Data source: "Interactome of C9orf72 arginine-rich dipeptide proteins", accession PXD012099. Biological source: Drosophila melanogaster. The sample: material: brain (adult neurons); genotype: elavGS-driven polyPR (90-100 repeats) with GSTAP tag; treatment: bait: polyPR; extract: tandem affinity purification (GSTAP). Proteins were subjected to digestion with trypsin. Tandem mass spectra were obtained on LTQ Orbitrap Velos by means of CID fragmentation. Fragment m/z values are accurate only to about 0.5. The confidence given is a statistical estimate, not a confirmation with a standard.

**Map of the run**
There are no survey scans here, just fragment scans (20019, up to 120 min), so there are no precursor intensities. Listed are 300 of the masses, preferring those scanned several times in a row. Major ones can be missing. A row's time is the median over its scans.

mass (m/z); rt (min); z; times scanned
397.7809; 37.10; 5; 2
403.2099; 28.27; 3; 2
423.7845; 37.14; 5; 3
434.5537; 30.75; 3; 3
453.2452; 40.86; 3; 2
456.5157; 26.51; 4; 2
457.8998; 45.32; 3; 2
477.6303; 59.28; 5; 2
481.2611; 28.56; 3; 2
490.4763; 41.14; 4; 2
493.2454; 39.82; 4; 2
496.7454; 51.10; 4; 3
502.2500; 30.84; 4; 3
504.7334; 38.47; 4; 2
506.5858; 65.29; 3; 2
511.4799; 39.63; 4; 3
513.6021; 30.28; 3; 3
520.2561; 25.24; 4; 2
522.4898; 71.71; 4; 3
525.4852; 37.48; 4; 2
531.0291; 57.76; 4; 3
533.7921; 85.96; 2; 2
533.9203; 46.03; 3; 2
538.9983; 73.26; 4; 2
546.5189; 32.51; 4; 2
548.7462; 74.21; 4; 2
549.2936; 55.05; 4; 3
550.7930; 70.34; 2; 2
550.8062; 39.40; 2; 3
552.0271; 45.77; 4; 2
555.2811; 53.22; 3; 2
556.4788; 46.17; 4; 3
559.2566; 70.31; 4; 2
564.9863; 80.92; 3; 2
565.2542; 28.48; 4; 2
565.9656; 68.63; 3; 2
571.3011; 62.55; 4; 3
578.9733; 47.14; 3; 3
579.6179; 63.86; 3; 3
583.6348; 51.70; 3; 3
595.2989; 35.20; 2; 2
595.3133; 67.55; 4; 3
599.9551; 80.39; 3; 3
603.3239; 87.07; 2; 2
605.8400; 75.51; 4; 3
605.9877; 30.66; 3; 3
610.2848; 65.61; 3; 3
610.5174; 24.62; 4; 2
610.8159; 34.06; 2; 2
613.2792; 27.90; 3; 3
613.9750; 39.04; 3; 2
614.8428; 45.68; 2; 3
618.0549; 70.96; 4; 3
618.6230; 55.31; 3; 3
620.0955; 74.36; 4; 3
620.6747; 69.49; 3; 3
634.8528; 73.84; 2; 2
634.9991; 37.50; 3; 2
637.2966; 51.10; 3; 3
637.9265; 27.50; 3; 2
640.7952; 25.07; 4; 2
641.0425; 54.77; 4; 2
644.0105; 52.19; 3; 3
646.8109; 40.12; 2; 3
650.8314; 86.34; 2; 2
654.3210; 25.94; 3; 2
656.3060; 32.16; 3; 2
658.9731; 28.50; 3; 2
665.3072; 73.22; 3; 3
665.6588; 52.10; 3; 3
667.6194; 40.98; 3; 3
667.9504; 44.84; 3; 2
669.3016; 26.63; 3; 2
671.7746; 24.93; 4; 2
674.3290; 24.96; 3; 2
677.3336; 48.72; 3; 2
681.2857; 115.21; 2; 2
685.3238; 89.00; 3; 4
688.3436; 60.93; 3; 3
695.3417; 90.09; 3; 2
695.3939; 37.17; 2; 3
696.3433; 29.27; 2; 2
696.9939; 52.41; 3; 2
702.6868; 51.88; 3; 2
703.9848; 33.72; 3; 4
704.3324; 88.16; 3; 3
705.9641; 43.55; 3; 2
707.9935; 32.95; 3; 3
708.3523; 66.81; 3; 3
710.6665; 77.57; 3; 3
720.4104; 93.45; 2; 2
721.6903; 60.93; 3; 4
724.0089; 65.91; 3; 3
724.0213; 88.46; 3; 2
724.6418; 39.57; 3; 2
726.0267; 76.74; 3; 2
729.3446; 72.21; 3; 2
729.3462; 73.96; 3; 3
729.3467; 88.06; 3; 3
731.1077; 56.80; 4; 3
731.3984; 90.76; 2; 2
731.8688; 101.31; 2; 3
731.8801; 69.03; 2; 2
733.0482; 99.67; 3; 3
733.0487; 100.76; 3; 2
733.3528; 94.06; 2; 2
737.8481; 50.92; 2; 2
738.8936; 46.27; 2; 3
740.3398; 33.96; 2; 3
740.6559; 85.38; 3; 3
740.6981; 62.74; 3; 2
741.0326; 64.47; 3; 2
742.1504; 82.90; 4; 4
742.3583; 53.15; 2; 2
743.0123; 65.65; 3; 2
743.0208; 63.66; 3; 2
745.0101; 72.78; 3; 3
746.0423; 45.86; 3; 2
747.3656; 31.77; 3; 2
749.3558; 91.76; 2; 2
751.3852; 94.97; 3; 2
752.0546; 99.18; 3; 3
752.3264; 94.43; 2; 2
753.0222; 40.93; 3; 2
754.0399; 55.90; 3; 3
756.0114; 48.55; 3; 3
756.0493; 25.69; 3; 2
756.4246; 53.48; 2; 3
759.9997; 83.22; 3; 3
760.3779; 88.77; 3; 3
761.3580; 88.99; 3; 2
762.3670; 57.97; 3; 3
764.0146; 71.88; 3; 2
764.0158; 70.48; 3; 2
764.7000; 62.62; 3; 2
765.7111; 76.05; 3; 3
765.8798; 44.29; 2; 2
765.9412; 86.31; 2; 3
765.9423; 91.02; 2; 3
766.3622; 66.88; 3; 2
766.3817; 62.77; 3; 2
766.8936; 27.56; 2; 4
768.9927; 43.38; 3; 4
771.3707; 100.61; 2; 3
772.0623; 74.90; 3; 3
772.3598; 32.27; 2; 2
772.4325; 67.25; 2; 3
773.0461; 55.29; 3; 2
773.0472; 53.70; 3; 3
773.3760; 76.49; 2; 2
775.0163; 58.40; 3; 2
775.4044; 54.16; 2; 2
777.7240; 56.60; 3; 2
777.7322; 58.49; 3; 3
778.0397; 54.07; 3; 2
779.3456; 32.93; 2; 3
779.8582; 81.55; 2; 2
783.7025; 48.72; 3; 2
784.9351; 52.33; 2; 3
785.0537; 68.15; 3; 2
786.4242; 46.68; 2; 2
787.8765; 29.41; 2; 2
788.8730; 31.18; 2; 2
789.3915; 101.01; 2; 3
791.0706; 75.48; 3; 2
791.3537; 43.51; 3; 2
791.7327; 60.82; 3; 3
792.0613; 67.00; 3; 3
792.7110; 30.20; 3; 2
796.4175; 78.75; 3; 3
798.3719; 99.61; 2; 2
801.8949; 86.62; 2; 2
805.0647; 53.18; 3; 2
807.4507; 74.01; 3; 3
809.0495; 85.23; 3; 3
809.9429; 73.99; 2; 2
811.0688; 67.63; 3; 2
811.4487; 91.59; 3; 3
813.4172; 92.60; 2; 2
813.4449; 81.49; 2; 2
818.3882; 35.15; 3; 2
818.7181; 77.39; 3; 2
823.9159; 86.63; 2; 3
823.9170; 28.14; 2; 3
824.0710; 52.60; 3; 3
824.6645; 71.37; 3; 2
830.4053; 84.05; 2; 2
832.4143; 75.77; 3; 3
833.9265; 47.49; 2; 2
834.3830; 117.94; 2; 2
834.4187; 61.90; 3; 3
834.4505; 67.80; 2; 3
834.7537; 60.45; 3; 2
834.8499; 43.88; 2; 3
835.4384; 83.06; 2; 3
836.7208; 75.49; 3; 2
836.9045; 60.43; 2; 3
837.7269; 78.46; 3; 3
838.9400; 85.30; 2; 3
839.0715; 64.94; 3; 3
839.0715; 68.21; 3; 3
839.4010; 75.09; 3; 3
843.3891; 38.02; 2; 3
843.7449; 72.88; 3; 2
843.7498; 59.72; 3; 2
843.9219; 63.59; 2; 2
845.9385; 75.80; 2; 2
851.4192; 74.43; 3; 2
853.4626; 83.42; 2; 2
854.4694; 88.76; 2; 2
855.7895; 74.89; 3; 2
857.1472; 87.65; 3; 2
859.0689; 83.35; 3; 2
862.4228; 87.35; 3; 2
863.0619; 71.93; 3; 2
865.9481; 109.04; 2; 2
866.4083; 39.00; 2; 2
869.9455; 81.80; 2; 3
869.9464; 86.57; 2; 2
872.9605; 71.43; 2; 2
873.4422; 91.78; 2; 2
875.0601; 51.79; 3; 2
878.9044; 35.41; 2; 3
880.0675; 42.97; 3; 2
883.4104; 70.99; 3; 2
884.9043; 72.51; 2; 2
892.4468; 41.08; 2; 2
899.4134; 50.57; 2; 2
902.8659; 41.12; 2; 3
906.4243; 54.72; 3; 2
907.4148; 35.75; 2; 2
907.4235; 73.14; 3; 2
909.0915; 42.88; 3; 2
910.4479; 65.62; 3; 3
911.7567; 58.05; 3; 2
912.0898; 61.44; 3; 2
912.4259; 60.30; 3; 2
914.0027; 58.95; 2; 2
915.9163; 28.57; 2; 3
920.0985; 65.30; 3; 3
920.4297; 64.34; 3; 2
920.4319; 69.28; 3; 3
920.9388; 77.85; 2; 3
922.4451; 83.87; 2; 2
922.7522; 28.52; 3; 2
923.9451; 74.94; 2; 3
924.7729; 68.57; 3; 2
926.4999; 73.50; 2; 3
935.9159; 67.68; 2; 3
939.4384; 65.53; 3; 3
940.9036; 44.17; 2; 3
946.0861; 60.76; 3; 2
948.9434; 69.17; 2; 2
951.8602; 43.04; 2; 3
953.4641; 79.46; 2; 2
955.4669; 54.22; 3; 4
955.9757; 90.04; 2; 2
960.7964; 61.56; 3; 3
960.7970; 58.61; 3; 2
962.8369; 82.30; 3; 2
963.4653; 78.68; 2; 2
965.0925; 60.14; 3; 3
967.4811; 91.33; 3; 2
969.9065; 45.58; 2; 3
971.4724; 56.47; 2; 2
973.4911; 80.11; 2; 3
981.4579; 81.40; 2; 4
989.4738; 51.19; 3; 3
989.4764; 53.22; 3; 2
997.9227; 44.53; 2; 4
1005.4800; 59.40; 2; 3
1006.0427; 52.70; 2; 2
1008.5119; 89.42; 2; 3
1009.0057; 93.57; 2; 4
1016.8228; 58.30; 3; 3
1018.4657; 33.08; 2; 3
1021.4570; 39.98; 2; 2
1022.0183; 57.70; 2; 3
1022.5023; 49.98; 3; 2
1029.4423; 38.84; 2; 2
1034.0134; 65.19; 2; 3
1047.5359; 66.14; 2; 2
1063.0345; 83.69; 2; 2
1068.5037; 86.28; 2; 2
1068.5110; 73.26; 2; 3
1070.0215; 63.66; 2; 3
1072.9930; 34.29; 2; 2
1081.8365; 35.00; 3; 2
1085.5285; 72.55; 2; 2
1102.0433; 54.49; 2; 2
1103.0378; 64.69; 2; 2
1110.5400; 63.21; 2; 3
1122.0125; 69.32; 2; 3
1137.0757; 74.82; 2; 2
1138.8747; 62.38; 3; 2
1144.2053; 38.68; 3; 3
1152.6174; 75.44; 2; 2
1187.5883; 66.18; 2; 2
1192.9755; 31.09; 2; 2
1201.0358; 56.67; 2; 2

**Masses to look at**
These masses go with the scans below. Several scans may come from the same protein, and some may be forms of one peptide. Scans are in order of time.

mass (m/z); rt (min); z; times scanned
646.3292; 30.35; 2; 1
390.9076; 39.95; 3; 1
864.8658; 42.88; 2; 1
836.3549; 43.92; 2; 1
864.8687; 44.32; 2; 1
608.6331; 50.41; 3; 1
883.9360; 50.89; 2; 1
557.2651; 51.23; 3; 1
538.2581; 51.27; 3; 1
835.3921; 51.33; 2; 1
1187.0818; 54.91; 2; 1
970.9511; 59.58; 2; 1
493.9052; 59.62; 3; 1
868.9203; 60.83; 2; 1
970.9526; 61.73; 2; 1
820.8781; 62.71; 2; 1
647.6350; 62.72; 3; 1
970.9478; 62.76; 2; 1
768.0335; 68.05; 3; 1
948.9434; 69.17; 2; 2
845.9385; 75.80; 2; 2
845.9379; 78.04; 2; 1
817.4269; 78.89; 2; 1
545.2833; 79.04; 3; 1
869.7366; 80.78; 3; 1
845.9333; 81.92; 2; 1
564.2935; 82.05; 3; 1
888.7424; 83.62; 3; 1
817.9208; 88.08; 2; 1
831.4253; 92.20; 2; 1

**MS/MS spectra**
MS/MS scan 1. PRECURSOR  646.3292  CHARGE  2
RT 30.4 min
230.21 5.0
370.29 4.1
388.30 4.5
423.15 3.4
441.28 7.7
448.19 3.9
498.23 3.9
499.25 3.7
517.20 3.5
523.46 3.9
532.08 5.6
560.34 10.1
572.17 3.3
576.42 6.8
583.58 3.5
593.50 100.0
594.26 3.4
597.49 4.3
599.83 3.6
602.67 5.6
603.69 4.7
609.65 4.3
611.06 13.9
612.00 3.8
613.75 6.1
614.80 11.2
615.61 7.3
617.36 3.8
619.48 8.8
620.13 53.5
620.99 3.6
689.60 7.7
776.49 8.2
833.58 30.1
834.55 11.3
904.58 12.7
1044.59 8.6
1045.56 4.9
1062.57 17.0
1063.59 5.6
Interpretation: [+57.0215]-TAGTAGSIQDSVK (0.55) or anything else (0.45)
Labelled peaks:
b2+: 230.21
b4-H2O+: 370.29
b4+: 388.30
b5-H2O+: 441.28
y11++: 532.08
y5+: 576.42
y6+: 689.60
y7+: 776.49
y8+: 833.58
y8+ iso1: 834.55
y9+: 904.58
y11-H2O+: 1044.59
y11+: 1062.57
y11+ iso1: 1063.59

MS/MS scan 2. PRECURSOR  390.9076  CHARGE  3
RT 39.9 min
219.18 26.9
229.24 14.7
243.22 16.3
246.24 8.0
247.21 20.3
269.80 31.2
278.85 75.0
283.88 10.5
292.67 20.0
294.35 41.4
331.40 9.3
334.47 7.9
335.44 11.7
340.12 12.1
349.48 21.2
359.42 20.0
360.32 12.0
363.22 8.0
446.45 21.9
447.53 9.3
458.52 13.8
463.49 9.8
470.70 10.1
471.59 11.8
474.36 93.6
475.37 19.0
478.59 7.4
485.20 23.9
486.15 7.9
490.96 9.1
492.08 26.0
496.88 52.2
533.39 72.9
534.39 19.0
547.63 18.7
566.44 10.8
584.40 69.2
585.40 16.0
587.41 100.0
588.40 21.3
Interpretation: STKAPVIDLVK (0.99)
Labelled peaks:
y2-NH3+: 229.24
b5++: 243.22
y2+: 246.24
b6-H2O++: 283.88
b6++: 292.67
y5++: 294.35
b7++: 349.48
y3+: 359.42
b9++: 463.49
y4+: 474.36
y4+ iso1: 475.37
y9++: 492.08
b6+: 584.40
b6+ iso1: 585.40
y5+: 587.41
y5+ iso1: 588.40

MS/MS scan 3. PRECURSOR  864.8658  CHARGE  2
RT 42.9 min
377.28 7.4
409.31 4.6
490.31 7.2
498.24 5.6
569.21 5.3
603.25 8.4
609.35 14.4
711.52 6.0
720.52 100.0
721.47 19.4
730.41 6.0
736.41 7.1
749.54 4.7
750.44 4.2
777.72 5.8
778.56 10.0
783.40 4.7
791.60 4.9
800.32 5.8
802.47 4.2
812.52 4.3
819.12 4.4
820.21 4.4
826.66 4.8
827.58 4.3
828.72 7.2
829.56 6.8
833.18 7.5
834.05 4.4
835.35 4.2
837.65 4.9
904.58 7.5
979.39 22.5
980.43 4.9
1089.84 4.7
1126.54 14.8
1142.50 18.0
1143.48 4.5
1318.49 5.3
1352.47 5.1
Interpretation: EVDD[+57.0215]AYDQM[+15.9949]VIDDK (0.15) or EVD[+57.0215]DAYDQM[+15.9949]VIDDK (0.15) or anything else (0.70)
Too few site-determining ions to place the modification firmly.
Labelled peaks for the first candidate:
y3+: 377.28
y4+: 490.31
b4-H2O+: 498.24
b5-H2O+: 569.21
y6+: 736.41
y13++: 800.32
y8+: 979.39
y8+ iso1: 980.43
y9+: 1142.50
y9+ iso1: 1143.48
b11+: 1352.47

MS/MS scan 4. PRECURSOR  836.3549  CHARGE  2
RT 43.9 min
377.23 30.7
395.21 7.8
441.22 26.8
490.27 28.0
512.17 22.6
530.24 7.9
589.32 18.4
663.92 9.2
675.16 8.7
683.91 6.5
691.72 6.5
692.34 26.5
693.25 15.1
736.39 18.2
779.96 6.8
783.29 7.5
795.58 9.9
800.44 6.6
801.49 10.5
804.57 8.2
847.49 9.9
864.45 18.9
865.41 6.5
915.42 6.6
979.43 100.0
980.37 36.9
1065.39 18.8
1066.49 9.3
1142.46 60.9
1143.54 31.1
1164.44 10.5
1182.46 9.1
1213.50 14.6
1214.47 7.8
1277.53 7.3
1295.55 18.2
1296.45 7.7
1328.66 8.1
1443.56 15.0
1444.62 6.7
Interpretation: EVDDAYDQM[+15.9949]VIDDK (0.99)
Labelled peaks:
y3+: 377.23
b4-H2O+: 441.22
y4+: 490.27
b5-H2O+: 512.17
b5+: 530.24
y5+: 589.32
b6-H2O+: 675.16
b6+: 693.25
y6+: 736.39
y7-NH3+: 847.49
y7+: 864.45
y7+ iso1: 865.41
y8+: 979.43
y8+ iso1: 980.37
b9-H2O+: 1065.39
b9-H2O+ iso1: 1066.49
y9+: 1142.46
y9+ iso1: 1143.54
b10-H2O+: 1164.44
b10+: 1182.46
y10+: 1213.50
y10+ iso1: 1214.47
b11-H2O+: 1277.53
b11+: 1295.55
b11+ iso1: 1296.45
y11+: 1328.66
y12+: 1443.56
y12+ iso1: 1444.62

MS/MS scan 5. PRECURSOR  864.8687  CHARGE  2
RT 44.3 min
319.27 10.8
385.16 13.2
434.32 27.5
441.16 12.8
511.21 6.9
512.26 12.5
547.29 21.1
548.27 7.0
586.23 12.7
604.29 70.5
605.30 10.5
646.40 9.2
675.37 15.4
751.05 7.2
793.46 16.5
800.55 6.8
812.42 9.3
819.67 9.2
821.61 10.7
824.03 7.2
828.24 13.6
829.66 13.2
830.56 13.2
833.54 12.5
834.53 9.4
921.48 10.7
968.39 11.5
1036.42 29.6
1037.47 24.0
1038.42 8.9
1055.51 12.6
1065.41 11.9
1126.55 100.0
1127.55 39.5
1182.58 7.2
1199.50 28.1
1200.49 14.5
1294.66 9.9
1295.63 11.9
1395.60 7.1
Against scan 4, this peptide measures about 57.03 Da heavier. Shared peaks include that scan's b11+. Moved by the same mass: scan 4's y3+ to 434.32, y4+ to 547.29, y5+ to 646.40, y6+ to 793.46, y7+ to 921.48.
Interpretation: EVDDAYDQM[+15.9949]VIDD[+57.0215]K (0.55) or EVDDAYDQM[+15.9949]VID[+57.0215]DK (0.15) or anything else (0.30)
Too few site-determining ions to place the modification firmly.
Labelled peaks for the first candidate:
y2+: 319.27
y3+: 434.32
b4-H2O+: 441.16
b5-H2O+: 512.26
y4+: 547.29
y4+ iso1: 548.27
y5+: 646.40
b6-H2O+: 675.37
y12++: 751.05
y6+: 793.46
y13++: 800.55
y7+: 921.48
y8+: 1036.42
y8+ iso1: 1037.47
a9+: 1055.51
b9-H2O+: 1065.41
y9+: 1199.50
y9+ iso1: 1200.49
b11+: 1295.63

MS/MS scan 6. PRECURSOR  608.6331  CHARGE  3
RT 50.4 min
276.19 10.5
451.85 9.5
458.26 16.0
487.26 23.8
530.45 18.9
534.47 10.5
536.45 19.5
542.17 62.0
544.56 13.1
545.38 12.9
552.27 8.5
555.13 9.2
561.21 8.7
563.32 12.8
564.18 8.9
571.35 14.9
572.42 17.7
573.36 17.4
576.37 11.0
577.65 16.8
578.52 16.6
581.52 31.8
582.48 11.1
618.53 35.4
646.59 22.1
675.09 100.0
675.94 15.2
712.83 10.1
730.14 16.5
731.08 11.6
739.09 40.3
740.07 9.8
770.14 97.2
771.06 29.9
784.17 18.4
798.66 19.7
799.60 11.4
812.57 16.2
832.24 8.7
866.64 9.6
Interpretation: EAFQLM[+15.9949]DAD[+57.0215]KDGIIGK (0.45) or EAFQLM[+15.9949]DADKD[+57.0215]GIIGK (0.15) or EAFQLM[+15.9949]D[+57.0215]ADKDGIIGK (0.05) or anything else (0.35)
Too few site-determining ions to place the modification firmly.
Labelled peaks for the first candidate:
y8++: 451.85
b4-H2O+: 458.26
y5+ or y9++: 487.26
y14+++: 542.17
b5-H2O+: 571.35
y11++: 618.53
y12++: 675.09
y13++: 739.09
y14++: 812.57

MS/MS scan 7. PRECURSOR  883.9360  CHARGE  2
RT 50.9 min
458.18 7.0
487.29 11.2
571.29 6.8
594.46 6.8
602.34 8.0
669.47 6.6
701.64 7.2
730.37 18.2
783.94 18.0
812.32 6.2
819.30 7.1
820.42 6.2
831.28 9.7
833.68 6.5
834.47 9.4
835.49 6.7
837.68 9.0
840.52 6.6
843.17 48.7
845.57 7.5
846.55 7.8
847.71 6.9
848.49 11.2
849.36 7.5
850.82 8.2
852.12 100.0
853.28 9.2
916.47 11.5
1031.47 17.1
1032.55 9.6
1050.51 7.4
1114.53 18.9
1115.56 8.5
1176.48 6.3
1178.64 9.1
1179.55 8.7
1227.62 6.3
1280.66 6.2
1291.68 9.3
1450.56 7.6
Interpretation: EAFQLM[+15.9949]DADKDGIIGK (0.99)
Labelled peaks:
b4-H2O+: 458.18
y5+: 487.29
b5-H2O+: 571.29
y6+: 602.34
y7+: 730.37
y14++: 783.94
y15++: 819.30
y8+: 845.57
y9+: 916.47
y10+: 1031.47
y10+ iso1: 1032.55
y11+: 1178.64
b11+: 1280.66
y12+: 1291.68
b13+: 1450.56

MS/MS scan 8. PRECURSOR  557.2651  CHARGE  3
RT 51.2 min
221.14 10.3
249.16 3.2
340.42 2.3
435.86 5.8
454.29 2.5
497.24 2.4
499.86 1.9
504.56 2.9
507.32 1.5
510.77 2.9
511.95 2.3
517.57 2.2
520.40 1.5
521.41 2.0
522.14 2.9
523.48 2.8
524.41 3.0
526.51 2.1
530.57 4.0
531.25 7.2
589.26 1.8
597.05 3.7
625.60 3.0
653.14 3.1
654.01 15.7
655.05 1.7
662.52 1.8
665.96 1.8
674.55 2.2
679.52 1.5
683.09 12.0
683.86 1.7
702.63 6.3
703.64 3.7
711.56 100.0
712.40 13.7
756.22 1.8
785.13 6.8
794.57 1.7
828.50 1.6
Interpretation: TFDNDGLIDGDK[+57.0215]FR (0.35) or TFDNDGLIDGD[+57.0215]KFR (0.30) or anything else (0.35)
Too few site-determining ions to place the modification firmly.
Labelled peaks for the first candidate:
a2+: 221.14
b2+: 249.16
y5++: 340.42
y7++: 454.29
y8++: 510.77
y10++: 597.05
y11++: 654.01
y12++: 711.56
y13++: 785.13

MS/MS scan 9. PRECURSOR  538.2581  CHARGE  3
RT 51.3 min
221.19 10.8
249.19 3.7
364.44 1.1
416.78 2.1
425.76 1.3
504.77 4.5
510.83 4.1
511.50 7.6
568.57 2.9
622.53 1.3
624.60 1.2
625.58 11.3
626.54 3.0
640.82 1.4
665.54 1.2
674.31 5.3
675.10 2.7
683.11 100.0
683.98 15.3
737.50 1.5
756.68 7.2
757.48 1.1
Interpretation: TFDNDGLIDGDKFR (0.99)
Labelled peaks:
a2+: 221.19
b2+: 249.19
y7-H2O++: 416.78
y13+++: 504.77
y9++: 510.83
y10++: 568.57
y11++: 625.58
y12++: 683.11
y13++: 756.68

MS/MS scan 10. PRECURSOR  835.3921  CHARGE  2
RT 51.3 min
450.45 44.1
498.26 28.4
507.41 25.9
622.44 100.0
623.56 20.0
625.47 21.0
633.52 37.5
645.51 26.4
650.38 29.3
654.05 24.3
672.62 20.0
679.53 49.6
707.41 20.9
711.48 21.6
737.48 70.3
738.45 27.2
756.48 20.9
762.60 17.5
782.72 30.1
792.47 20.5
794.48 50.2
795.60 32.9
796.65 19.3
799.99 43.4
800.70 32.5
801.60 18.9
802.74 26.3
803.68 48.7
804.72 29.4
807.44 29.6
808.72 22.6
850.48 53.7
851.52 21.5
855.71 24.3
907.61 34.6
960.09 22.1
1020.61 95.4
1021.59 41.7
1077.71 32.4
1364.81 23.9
Interpretation: [+57.0215]-TFDNDGLIDGDKFR (0.40) or TFD[+57.0215]NDGLIDGDKFR (0.15) or TFDND[+57.0215]GLIDGDKFR (0.10) or anything else (0.35)
Too few site-determining ions to place the modification firmly.
Labelled peaks for the first candidate:
y3+: 450.45
a4+: 507.41
y5+: 622.44
y5+ iso1: 623.56
y11++: 625.47
b5+: 650.38
b6+: 707.41
y6+: 737.48
y6+ iso1: 738.45
y13++: 756.48
a7+: 792.47
y7+: 850.48
y7+ iso1: 851.52
y9+: 1020.61
y9+ iso1: 1021.59
y12+: 1364.81

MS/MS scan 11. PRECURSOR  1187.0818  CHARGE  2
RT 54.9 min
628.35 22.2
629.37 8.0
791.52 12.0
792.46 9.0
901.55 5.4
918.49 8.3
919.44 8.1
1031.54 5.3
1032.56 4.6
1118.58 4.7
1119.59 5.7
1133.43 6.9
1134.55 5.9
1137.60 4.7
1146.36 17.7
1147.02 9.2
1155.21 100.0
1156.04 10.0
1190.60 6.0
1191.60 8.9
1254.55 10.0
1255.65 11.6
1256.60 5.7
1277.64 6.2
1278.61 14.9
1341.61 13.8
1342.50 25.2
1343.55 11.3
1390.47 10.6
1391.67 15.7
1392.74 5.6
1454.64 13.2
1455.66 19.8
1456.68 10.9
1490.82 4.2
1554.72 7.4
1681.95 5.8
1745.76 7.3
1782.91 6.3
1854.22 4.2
Interpretation: KDLYANNVLSGGTTM[+15.9949]YPGIADR via the M+1 peak (0.60) or anything else (0.40)
Labelled peaks:
y6+: 628.35
y6+ iso1: 629.37
y7+ or b15++: 791.52
b8-NH3+: 901.55
b8+: 918.49
b9+: 1031.54
b10+: 1118.58
y12+: 1254.55
y13+: 1341.61
y14+: 1454.64

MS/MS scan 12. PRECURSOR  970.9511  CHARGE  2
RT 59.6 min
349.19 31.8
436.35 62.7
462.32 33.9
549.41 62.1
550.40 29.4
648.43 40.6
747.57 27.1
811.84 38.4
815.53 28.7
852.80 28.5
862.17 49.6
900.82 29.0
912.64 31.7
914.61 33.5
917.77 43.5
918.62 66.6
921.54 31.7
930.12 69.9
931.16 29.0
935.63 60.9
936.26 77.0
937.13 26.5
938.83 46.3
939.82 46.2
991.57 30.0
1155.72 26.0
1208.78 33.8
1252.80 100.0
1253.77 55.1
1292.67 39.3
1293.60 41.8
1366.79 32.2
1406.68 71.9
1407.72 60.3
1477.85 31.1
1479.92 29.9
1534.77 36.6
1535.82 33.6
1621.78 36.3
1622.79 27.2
Interpretation: M[+15.9949]ATSGAND[+57.0215]EDEVVIAAFK (0.35) or M[+15.9949]ATSGANDE[+57.0215]DEVVIAAFK (0.35) or anything else (0.30)
Too few site-determining ions to place the modification firmly.
Labelled peaks for the first candidate:
y4+: 436.35
y5+: 549.41
y5+ iso1: 550.40
y6+: 648.43
y7+: 747.57
y16-H2O++: 852.80
y16++: 862.17
y9+: 991.57
y11+: 1292.67
b12+: 1293.60
y12+: 1406.68
y12+ iso1: 1407.72
y13+: 1477.85
y14+: 1534.77
y14+ iso1: 1535.82
y15+: 1621.78
y15+ iso1: 1622.79

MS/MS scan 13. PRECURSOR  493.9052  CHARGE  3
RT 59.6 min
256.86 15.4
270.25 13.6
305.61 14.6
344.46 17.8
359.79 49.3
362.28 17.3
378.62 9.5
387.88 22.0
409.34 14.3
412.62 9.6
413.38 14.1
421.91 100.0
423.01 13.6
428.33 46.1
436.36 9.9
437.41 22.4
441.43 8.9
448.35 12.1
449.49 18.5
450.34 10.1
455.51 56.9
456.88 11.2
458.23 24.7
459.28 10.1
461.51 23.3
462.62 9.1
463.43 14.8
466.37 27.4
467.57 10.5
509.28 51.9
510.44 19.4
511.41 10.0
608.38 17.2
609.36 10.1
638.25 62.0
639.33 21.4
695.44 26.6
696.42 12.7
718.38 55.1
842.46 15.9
Interpretation: RAGS[+79.9663]SVFSVFSQK (0.65) or RAGSS[+79.9663]VFSVFSQK (0.25)
Too few site-determining ions to place the modification firmly.
Labelled peaks for the first candidate:
b5++: 270.25
b7-H3PO4++: 344.46
y3+: 362.28
b8-H3PO4++: 387.88
y7++: 421.91
parent-H3PO4+++: 461.51
y4+: 509.28
y4+ iso1: 510.44
y5+: 608.38
b6+: 638.25
b6+ iso1: 639.33
y6+: 695.44
y6+ iso1: 696.42
y7+: 842.46

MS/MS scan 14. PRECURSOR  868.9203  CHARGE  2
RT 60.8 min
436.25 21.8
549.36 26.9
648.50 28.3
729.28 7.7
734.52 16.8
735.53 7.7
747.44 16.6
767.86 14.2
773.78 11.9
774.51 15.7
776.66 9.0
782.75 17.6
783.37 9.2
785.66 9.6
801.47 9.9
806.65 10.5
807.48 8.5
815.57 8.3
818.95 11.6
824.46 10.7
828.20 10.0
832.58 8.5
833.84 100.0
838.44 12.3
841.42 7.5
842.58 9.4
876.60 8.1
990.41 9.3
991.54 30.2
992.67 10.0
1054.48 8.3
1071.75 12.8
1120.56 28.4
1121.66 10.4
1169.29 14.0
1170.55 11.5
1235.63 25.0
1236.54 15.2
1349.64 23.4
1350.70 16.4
Interpretation: ATSGANDEDEVVIAAFK (0.99)
Labelled peaks:
y4+: 436.25
y5+: 549.36
y6+: 648.50
b8-NH3+: 729.28
y7+: 747.44
y16++: 833.84
y8+: 876.60
b10+: 990.41
y9+: 991.54
y9+ iso1: 992.67
y10+: 1120.56
y10+ iso1: 1121.66
b12-H2O+: 1170.55
y11+: 1235.63
y11+ iso1: 1236.54
y12+: 1349.64
y12+ iso1: 1350.70

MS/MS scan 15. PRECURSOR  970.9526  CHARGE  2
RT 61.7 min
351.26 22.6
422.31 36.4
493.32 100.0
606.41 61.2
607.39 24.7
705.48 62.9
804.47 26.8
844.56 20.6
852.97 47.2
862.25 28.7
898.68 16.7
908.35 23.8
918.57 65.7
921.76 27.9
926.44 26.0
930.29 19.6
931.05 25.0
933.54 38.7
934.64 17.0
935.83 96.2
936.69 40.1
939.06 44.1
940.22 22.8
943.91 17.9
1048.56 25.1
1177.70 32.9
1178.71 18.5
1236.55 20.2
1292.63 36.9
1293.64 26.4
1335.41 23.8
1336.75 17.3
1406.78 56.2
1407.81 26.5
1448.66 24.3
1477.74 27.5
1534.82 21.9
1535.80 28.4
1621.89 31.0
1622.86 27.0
Interpretation: none found

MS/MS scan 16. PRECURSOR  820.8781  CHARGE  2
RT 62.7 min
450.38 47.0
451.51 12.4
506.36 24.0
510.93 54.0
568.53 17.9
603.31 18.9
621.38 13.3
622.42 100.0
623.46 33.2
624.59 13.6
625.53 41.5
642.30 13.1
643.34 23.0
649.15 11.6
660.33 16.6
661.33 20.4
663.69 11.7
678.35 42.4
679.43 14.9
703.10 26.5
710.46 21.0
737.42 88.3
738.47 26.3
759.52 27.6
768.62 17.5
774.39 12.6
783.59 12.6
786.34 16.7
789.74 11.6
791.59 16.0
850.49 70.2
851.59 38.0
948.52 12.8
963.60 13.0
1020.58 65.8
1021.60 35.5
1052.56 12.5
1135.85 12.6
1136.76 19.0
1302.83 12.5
Against scan 9, this peptide measures about 27.99 Da heavier. The peaks in common include scan 9's y9++, y10++ and y11++.
Interpretation: [+27.9949]-TFDNDGLIDGDKFR (0.85) or anything else (0.15)
Labelled peaks:
y3+: 450.38
y3+ iso1: 451.51
b4+: 506.36
y9++: 510.93
y10++: 568.53
b5-H2O+: 603.31
b5+: 621.38
y5+: 622.42
y5+ iso1: 623.46
y11++: 625.53
b6-H2O+: 660.33
b6-NH3+: 661.33
b6+: 678.35
b6+ iso1: 679.43
y6+: 737.42
y6+ iso1: 738.47
b7-NH3+: 774.39
y7+: 850.49
y7+ iso1: 851.59
y8+: 963.60
y9+: 1020.58
y9+ iso1: 1021.60

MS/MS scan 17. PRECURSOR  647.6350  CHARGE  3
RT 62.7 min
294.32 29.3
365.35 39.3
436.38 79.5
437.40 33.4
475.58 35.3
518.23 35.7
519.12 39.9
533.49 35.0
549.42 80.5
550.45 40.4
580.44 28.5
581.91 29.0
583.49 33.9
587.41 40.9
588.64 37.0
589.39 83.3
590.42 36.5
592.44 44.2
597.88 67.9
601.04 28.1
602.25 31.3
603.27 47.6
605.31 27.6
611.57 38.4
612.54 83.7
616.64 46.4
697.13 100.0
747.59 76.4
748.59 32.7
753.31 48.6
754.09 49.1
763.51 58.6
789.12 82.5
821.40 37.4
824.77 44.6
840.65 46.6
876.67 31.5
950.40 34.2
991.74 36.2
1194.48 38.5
Interpretation: [+57.0215]-M[+15.9949]ATSGANDEDEVVIAAFK (0.40) or M[+15.9949]ATSGAND[+57.0215]EDEVVIAAFK (0.15) or M[+15.9949]ATSGANDE[+57.0215]DEVVIAAFK (0.10) or anything else (0.35)
Too few site-determining ions to place the modification firmly.
Labelled peaks for the first candidate:
y2+: 294.32
y3+: 365.35
y4+: 436.38
b10++: 533.49
y5+: 549.42
b6+: 592.44
b11++: 597.88
b13++: 697.13
y7+: 747.59
y7+ iso1: 748.59
b14++: 753.31
b15++: 789.12
b8+: 821.40
y8+: 876.67
b9+: 950.40
y9+: 991.74
b11+: 1194.48

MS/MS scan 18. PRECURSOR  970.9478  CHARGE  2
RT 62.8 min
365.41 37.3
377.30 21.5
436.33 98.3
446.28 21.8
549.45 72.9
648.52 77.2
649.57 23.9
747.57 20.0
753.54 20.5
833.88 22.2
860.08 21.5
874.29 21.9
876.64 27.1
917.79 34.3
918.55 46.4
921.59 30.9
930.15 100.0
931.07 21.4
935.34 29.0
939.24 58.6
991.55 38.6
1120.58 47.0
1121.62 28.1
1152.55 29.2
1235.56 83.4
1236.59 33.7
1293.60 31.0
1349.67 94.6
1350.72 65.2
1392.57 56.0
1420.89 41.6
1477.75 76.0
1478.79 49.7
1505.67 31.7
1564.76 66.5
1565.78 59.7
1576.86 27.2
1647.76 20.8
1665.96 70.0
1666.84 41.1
Relative to scan 14, this peptide measures about 204.06 Da heavier. Shared peaks include that scan's y6+, y7+, y8+, y9+, y10+, y11+, y12+ and y16++.
Interpretation: [+57.0215]-M[+15.9949]ATSGANDEDEVVIAAFK (0.70) or anything else (0.30)
Labelled peaks:
b3+: 377.30
y4+: 436.33
b4-H2O+: 446.28
y5+: 549.45
y6+: 648.52
y6+ iso1: 649.57
y7+: 747.57
y16++: 833.88
y17-H2O++: 860.08
y8+: 876.64
y9+: 991.55
y10+: 1120.58
y10+ iso1: 1121.62
y11+: 1235.56
y11+ iso1: 1236.59
b12+: 1293.60
y12+: 1349.67
y12+ iso1: 1350.72
b13+: 1392.57
y13+: 1420.89
y14+: 1477.75
y14+ iso1: 1478.79
b14+: 1505.67
y15+: 1564.76
y15+ iso1: 1565.78
b15+: 1576.86
b16+: 1647.76
y16+: 1665.96
y16+ iso1: 1666.84

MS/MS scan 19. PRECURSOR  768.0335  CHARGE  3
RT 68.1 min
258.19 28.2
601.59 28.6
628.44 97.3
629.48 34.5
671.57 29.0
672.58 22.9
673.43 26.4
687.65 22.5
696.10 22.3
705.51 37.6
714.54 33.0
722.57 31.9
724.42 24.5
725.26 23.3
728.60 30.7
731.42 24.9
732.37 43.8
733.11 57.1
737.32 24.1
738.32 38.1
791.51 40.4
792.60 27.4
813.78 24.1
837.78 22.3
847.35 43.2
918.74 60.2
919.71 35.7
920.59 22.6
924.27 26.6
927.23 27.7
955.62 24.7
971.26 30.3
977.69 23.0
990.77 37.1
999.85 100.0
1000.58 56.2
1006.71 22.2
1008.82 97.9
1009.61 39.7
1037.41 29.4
Interpretation: no peptide assigned

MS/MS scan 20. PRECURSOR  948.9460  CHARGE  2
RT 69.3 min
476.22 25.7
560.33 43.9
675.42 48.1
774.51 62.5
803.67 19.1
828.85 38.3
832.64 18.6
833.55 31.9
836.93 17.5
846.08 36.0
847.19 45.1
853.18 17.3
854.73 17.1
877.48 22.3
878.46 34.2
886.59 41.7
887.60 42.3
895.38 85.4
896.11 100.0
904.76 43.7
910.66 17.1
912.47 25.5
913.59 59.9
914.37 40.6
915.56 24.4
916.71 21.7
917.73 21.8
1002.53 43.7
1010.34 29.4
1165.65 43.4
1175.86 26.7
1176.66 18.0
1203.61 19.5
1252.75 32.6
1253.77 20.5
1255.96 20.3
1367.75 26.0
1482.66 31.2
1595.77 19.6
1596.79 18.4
Interpretation: [+57.0215]-FPIDDSYDIVDSAGVAR (0.65) or anything else (0.35)
Labelled peaks:
y6+: 560.33
y7+: 675.42
y8+: 774.51
y16++: 847.19
b7-H2O+: 877.48
y9+: 887.60
b7+: 895.38
y10+: 1002.53
b8+: 1010.34
y11+: 1165.65
y12+: 1252.75
y12+ iso1: 1253.77
y13+: 1367.75
y14+: 1482.66
y15+: 1595.77
y15+ iso1: 1596.79

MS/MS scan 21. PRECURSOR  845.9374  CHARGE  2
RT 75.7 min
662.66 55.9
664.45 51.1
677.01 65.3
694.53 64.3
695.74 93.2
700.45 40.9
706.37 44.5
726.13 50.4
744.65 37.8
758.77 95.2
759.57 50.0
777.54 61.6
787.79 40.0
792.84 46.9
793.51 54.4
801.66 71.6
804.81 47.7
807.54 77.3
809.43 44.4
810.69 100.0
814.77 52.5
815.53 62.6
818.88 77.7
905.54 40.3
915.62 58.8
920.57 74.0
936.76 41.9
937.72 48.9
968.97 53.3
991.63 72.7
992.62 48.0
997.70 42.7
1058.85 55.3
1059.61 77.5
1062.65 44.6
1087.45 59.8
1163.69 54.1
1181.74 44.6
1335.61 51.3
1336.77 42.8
Interpretation: NQID[+57.0215]TAALIEM[+15.9949]LTGK (0.80) or [+57.0215]-NQIDTAALIEM[+15.9949]LTGK (0.10)
Too few site-determining ions to place the modification firmly.
Labelled peaks for the first candidate:
y6+: 694.53
b6+: 700.45
y7+: 807.54
y8+: 920.57
y9+: 991.63
y9+ iso1: 992.62
y10+: 1062.65
y11+: 1163.69
y12+: 1335.61
y12+ iso1: 1336.77

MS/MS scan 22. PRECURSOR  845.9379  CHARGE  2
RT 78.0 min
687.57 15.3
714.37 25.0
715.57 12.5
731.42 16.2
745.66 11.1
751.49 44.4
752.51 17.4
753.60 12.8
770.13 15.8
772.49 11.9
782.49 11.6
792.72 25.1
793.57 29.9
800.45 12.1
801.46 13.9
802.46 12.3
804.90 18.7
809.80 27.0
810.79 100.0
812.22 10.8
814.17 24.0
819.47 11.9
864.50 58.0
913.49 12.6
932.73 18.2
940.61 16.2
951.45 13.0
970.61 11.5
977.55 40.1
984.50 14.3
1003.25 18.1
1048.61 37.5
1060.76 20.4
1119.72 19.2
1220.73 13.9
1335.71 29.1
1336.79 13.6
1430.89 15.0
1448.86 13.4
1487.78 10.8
Interpretation: NQIDTAALIE[+57.0215]M[+15.9949]LTGK (0.70) or anything else (0.30)
Labelled peaks:
b7+: 714.37
b7+ iso1: 715.57
y6+: 751.49
y6+ iso1: 752.51
y7+: 864.50
b9+: 940.61
y8+: 977.55
y9+: 1048.61
y10+: 1119.72
y11+: 1220.73
y12+: 1335.71
y12+ iso1: 1336.79
y13+: 1448.86
b13+: 1487.78

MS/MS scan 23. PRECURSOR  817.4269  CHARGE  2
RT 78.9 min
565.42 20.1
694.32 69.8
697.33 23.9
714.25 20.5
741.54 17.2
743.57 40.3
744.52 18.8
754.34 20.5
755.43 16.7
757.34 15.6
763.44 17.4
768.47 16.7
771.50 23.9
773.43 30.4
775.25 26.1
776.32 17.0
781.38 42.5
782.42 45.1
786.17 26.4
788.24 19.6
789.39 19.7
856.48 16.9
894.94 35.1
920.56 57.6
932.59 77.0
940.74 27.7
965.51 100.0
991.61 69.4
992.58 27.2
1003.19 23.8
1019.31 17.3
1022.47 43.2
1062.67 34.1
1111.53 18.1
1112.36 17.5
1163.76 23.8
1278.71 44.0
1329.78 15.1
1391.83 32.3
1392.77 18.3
Interpretation: NQIDTAALIEM[+15.9949]LTGK (0.99)
Labelled peaks:
y5+: 565.42
y6+: 694.32
b7-NH3+: 697.33
y7-H2O+: 789.39
y8+: 920.56
y9+: 991.61
y9+ iso1: 992.58
y10+: 1062.67
y11+: 1163.76
y12+: 1278.71
b12+: 1329.78
y13+: 1391.83
y13+ iso1: 1392.77

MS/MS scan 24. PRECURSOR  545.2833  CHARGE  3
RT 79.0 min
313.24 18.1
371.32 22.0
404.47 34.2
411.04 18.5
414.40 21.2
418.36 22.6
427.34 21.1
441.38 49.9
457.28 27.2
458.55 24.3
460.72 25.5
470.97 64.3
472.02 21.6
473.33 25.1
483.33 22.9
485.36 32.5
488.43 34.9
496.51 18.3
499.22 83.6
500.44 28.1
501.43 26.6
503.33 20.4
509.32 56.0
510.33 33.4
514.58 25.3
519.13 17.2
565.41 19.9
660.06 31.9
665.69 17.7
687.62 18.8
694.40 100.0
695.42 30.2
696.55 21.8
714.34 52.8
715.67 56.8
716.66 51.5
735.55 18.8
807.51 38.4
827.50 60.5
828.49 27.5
Interpretation: NQIDTAALIEM[+15.9949]LTGK (0.90)
Labelled peaks:
y7++: 404.47
b8++: 414.40
y4+: 418.36
y8++: 460.72
b9++: 470.97
y9++: 496.51
y5+: 565.41
b12++: 665.69
y13-H2O++: 687.62
y6+: 694.40
y6+ iso1: 695.42
b7+: 714.34
b14-H2O++: 735.55
y7+: 807.51
b8+: 827.50
b8+ iso1: 828.49

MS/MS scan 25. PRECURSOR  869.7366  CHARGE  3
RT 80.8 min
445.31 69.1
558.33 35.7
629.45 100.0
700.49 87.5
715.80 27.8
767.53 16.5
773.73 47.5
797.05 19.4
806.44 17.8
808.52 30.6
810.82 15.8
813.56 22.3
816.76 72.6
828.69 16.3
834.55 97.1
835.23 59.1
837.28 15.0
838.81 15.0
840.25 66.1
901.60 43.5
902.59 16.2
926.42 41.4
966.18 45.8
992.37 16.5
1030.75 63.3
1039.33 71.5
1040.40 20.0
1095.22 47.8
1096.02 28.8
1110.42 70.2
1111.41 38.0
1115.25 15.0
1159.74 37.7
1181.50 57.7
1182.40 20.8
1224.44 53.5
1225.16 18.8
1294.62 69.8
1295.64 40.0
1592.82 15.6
Interpretation: NQIDTAALIEM[+15.9949]LTGKGEEEEEEAA (0.90)
Labelled peaks:
b13++: 715.80
y7+: 806.44
b15++: 808.52
y15++: 834.55
b16++: 837.28
b17++: 901.60
b18++: 966.18
y9+: 992.37
b19++: 1030.75
b20++: 1095.22
b21++: 1159.74
b22++: 1224.44

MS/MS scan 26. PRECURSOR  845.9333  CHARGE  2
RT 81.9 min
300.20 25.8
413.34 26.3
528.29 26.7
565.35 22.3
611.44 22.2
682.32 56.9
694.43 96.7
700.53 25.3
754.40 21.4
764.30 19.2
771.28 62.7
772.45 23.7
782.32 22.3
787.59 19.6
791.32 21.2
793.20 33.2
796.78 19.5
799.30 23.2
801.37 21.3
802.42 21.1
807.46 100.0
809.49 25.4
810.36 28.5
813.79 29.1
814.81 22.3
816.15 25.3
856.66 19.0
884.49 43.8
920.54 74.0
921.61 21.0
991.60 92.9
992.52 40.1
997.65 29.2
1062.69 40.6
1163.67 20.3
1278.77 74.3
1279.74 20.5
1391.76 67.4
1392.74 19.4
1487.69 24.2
Relative to scan 23, this peptide measures about 57.01 Da heavier. Shared peaks include scan 23's y5+, y6+, y8+, y9+, y10+, y11+, y12+ and y13+.
Interpretation: [+57.0215]-NQIDTAALIEM[+15.9949]LTGK (0.70) or anything else (0.30)
Labelled peaks:
b2+: 300.20
b3+: 413.34
b4+: 528.29
y5+: 565.35
b5-H2O+: 611.44
b6-H2O+: 682.32
y6+: 694.43
b6+: 700.53
b7-NH3+: 754.40
b7+: 771.28
b7+ iso1: 772.45
y7+: 807.46
b8+: 884.49
y8+: 920.54
y8+ iso1: 921.61
y9+: 991.60
y9+ iso1: 992.52
b9+: 997.65
y10+: 1062.69
y11+: 1163.67
y12+: 1278.77
y12+ iso1: 1279.74
y13+: 1391.76
y13+ iso1: 1392.74
b13+: 1487.69

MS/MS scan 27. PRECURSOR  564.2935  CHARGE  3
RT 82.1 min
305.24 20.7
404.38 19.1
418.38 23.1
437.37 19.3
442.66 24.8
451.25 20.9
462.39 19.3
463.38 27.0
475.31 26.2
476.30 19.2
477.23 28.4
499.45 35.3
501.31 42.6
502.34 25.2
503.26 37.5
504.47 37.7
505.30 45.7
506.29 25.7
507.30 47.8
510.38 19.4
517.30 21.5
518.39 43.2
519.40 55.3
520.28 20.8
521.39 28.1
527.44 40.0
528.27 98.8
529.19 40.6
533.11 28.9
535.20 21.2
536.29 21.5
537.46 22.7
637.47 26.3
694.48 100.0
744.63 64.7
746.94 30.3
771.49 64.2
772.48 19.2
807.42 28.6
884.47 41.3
Interpretation: [+57.0215]-NQIDTAALIEM[+15.9949]LTGK (0.35) or anything else (0.65)
Labelled peaks:
y3+: 305.24
y7++: 404.38
y4+: 418.38
b8++: 442.66
b9++: 499.45
b4+: 528.27
b4+ iso1: 529.19
b11++: 637.47
b13++: 744.63
b7+: 771.49
b7+ iso1: 772.48
y7+: 807.42
b8+: 884.47

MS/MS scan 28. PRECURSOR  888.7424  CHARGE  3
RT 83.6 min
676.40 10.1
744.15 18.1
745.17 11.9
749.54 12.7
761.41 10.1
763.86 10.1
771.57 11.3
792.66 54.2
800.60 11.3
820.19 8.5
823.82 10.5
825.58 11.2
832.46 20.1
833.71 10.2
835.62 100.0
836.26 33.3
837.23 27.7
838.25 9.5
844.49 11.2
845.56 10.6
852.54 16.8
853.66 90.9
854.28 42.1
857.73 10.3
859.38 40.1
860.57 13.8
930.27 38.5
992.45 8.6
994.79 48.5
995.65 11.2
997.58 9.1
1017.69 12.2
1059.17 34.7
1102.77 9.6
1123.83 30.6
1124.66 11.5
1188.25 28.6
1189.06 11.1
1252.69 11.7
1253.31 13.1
Interpretation: [+57.0215]-NQIDTAALIEM[+15.9949]LTGKGEEEEEEAA (0.20) or NQID[+57.0215]TAALIEM[+15.9949]LTGKGEEEEEEAA (0.10) or anything else (0.70)
Too few site-determining ions to place the modification firmly.
Labelled peaks for the first candidate:
b17++: 930.27
y9+: 992.45
b18++: 994.79
b9+: 997.58
b19++: 1059.17
b20++: 1123.83
b21++: 1188.25
b22++: 1252.69

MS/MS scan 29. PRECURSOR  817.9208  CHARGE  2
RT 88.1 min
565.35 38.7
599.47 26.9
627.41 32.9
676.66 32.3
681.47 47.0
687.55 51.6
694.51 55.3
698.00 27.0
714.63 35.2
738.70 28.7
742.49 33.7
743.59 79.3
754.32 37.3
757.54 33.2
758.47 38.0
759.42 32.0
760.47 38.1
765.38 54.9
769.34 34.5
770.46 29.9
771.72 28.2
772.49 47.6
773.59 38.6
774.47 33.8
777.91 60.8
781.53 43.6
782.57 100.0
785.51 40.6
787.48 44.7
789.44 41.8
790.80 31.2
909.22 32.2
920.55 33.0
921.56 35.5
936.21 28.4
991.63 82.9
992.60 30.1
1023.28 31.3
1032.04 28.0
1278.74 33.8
Interpretation: N[+0.9840]QIDTAALIEM[+15.9949]LTGK (0.25) or NQ[+0.9840]IDTAALIEM[+15.9949]LTGK (0.20) or anything else (0.55)
Too few site-determining ions to place the modification firmly.
Labelled peaks for the first candidate:
y5+: 565.35
y6+: 694.51
y14++: 760.47
y8+: 920.55
y9+: 991.63
y9+ iso1: 992.60
y12+: 1278.74

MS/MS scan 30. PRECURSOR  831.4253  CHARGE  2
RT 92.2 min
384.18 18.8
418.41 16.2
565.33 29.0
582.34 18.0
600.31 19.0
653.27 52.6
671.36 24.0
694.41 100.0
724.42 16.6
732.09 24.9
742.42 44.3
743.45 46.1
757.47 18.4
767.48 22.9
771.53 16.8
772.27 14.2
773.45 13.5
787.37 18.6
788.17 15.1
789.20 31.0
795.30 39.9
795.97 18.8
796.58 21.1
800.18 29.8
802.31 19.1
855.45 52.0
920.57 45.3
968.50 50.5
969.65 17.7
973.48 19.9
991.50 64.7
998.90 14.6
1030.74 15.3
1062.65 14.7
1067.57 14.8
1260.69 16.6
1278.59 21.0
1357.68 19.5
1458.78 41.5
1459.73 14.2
Against scan 23, the neutral mass is about 28.00 Da heavier. Recurring here: scan 23's y5+, y6+, y8+, y9+, y10+ and y12+. Moved by the same mass: that scan's b12+ to 1357.68.
Interpretation: [+27.9949]-NQIDTAALIEM[+15.9949]LTGK (0.90)
Labelled peaks:
b3+: 384.18
y4+: 418.41
y5+: 565.33
b5-H2O+ or y11++: 582.34
b5+: 600.31
b6-H2O+: 653.27
b6+: 671.36
y6+: 694.41
b7-H2O+: 724.42
b7+: 742.42
b8+: 855.45
y8+: 920.57
b9+: 968.50
b9+ iso1: 969.65
y9-H2O+: 973.48
y9+: 991.50
y10+: 1062.65
y12-H2O+: 1260.69
y12+: 1278.59
b12+: 1357.68
b13+: 1458.78
b13+ iso1: 1459.73

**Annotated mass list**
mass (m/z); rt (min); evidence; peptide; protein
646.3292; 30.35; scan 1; [+57.0215]-TAGTAGSIQDSVK (uncertain); Col4a1, if the peptide is right
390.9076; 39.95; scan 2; STKAPVIDLVK; RpL27A
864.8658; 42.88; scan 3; EVDD[+57.0215]AYDQM[+15.9949]VIDDK (only a guess); Mlc2, if the peptide is right
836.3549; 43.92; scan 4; EVDDAYDQM[+15.9949]VIDDK; Mlc2
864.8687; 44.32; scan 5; EVDDAYDQM[+15.9949]VIDD[+57.0215]K (uncertain); Mlc2, if the peptide is right
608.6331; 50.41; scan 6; EAFQLM[+15.9949]DAD[+57.0215]KDGIIGK (only a guess); Mlc2, if the peptide is right
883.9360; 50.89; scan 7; EAFQLM[+15.9949]DADKDGIIGK; Mlc2
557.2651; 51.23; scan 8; TFDNDGLIDGDK[+57.0215]FR (only a guess); Mlc2, if the peptide is right
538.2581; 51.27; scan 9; TFDNDGLIDGDKFR; Mlc2
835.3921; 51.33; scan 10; [+57.0215]-TFDNDGLIDGDKFR (only a guess); Mlc2, if the peptide is right
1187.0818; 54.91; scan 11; KDLYANNVLSGGTTM[+15.9949]YPGIADR via the M+1 peak (uncertain); Act79B, if the peptide is right
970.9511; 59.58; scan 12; M[+15.9949]ATSGAND[+57.0215]EDEVVIAAFK (only a guess); Mlc2, if the peptide is right
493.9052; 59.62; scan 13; RAGS[+79.9663]SVFSVFSQK (site uncertain); Mlc2
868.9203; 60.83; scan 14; ATSGANDEDEVVIAAFK; Mlc2
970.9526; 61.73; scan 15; no label; -
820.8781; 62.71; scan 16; [+27.9949]-TFDNDGLIDGDKFR; Mlc2
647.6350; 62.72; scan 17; [+57.0215]-M[+15.9949]ATSGANDEDEVVIAAFK (only a guess); Mlc2, if the peptide is right
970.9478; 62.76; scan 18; [+57.0215]-M[+15.9949]ATSGANDEDEVVIAAFK (uncertain); Mlc2, if the peptide is right
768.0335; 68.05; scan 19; no label; -
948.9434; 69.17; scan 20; [+57.0215]-FPIDDSYDIVDSAGVAR (uncertain); Col4a1, if the peptide is right
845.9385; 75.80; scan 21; NQID[+57.0215]TAALIEM[+15.9949]LTGK (site uncertain); Mlc2
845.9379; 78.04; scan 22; NQIDTAALIE[+57.0215]M[+15.9949]LTGK (uncertain); Mlc2, if the peptide is right
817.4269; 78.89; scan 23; NQIDTAALIEM[+15.9949]LTGK; Mlc2
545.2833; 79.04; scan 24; NQIDTAALIEM[+15.9949]LTGK; Mlc2
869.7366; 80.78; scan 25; NQIDTAALIEM[+15.9949]LTGKGEEEEEEAA; Mlc2
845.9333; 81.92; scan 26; [+57.0215]-NQIDTAALIEM[+15.9949]LTGK (uncertain); Mlc2, if the peptide is right
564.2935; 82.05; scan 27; [+57.0215]-NQIDTAALIEM[+15.9949]LTGK (only a guess); Mlc2, if the peptide is right
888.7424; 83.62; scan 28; [+57.0215]-NQIDTAALIEM[+15.9949]LTGKGEEEEEEAA (only a guess); Mlc2, if the peptide is right
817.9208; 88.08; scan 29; N[+0.9840]QIDTAALIEM[+15.9949]LTGK (only a guess); Mlc2, if the peptide is right
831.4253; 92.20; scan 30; [+27.9949]-NQIDTAALIEM[+15.9949]LTGK; Mlc2

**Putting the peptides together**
- Scans 4, 7, 9, 13, 14, 16, 21, 23, 24, 25 and 30: 7 peptides of Myosin regulatory light chain 2 (Mlc2, P18432). These scans cover residues 63-75, 82-97, 141-171 and 185-222 of its 222 residues. Scans 3, 5, 6, 8, 10, 12, 17, 18, 22, 26, 27, 28 and 29 may belong here too.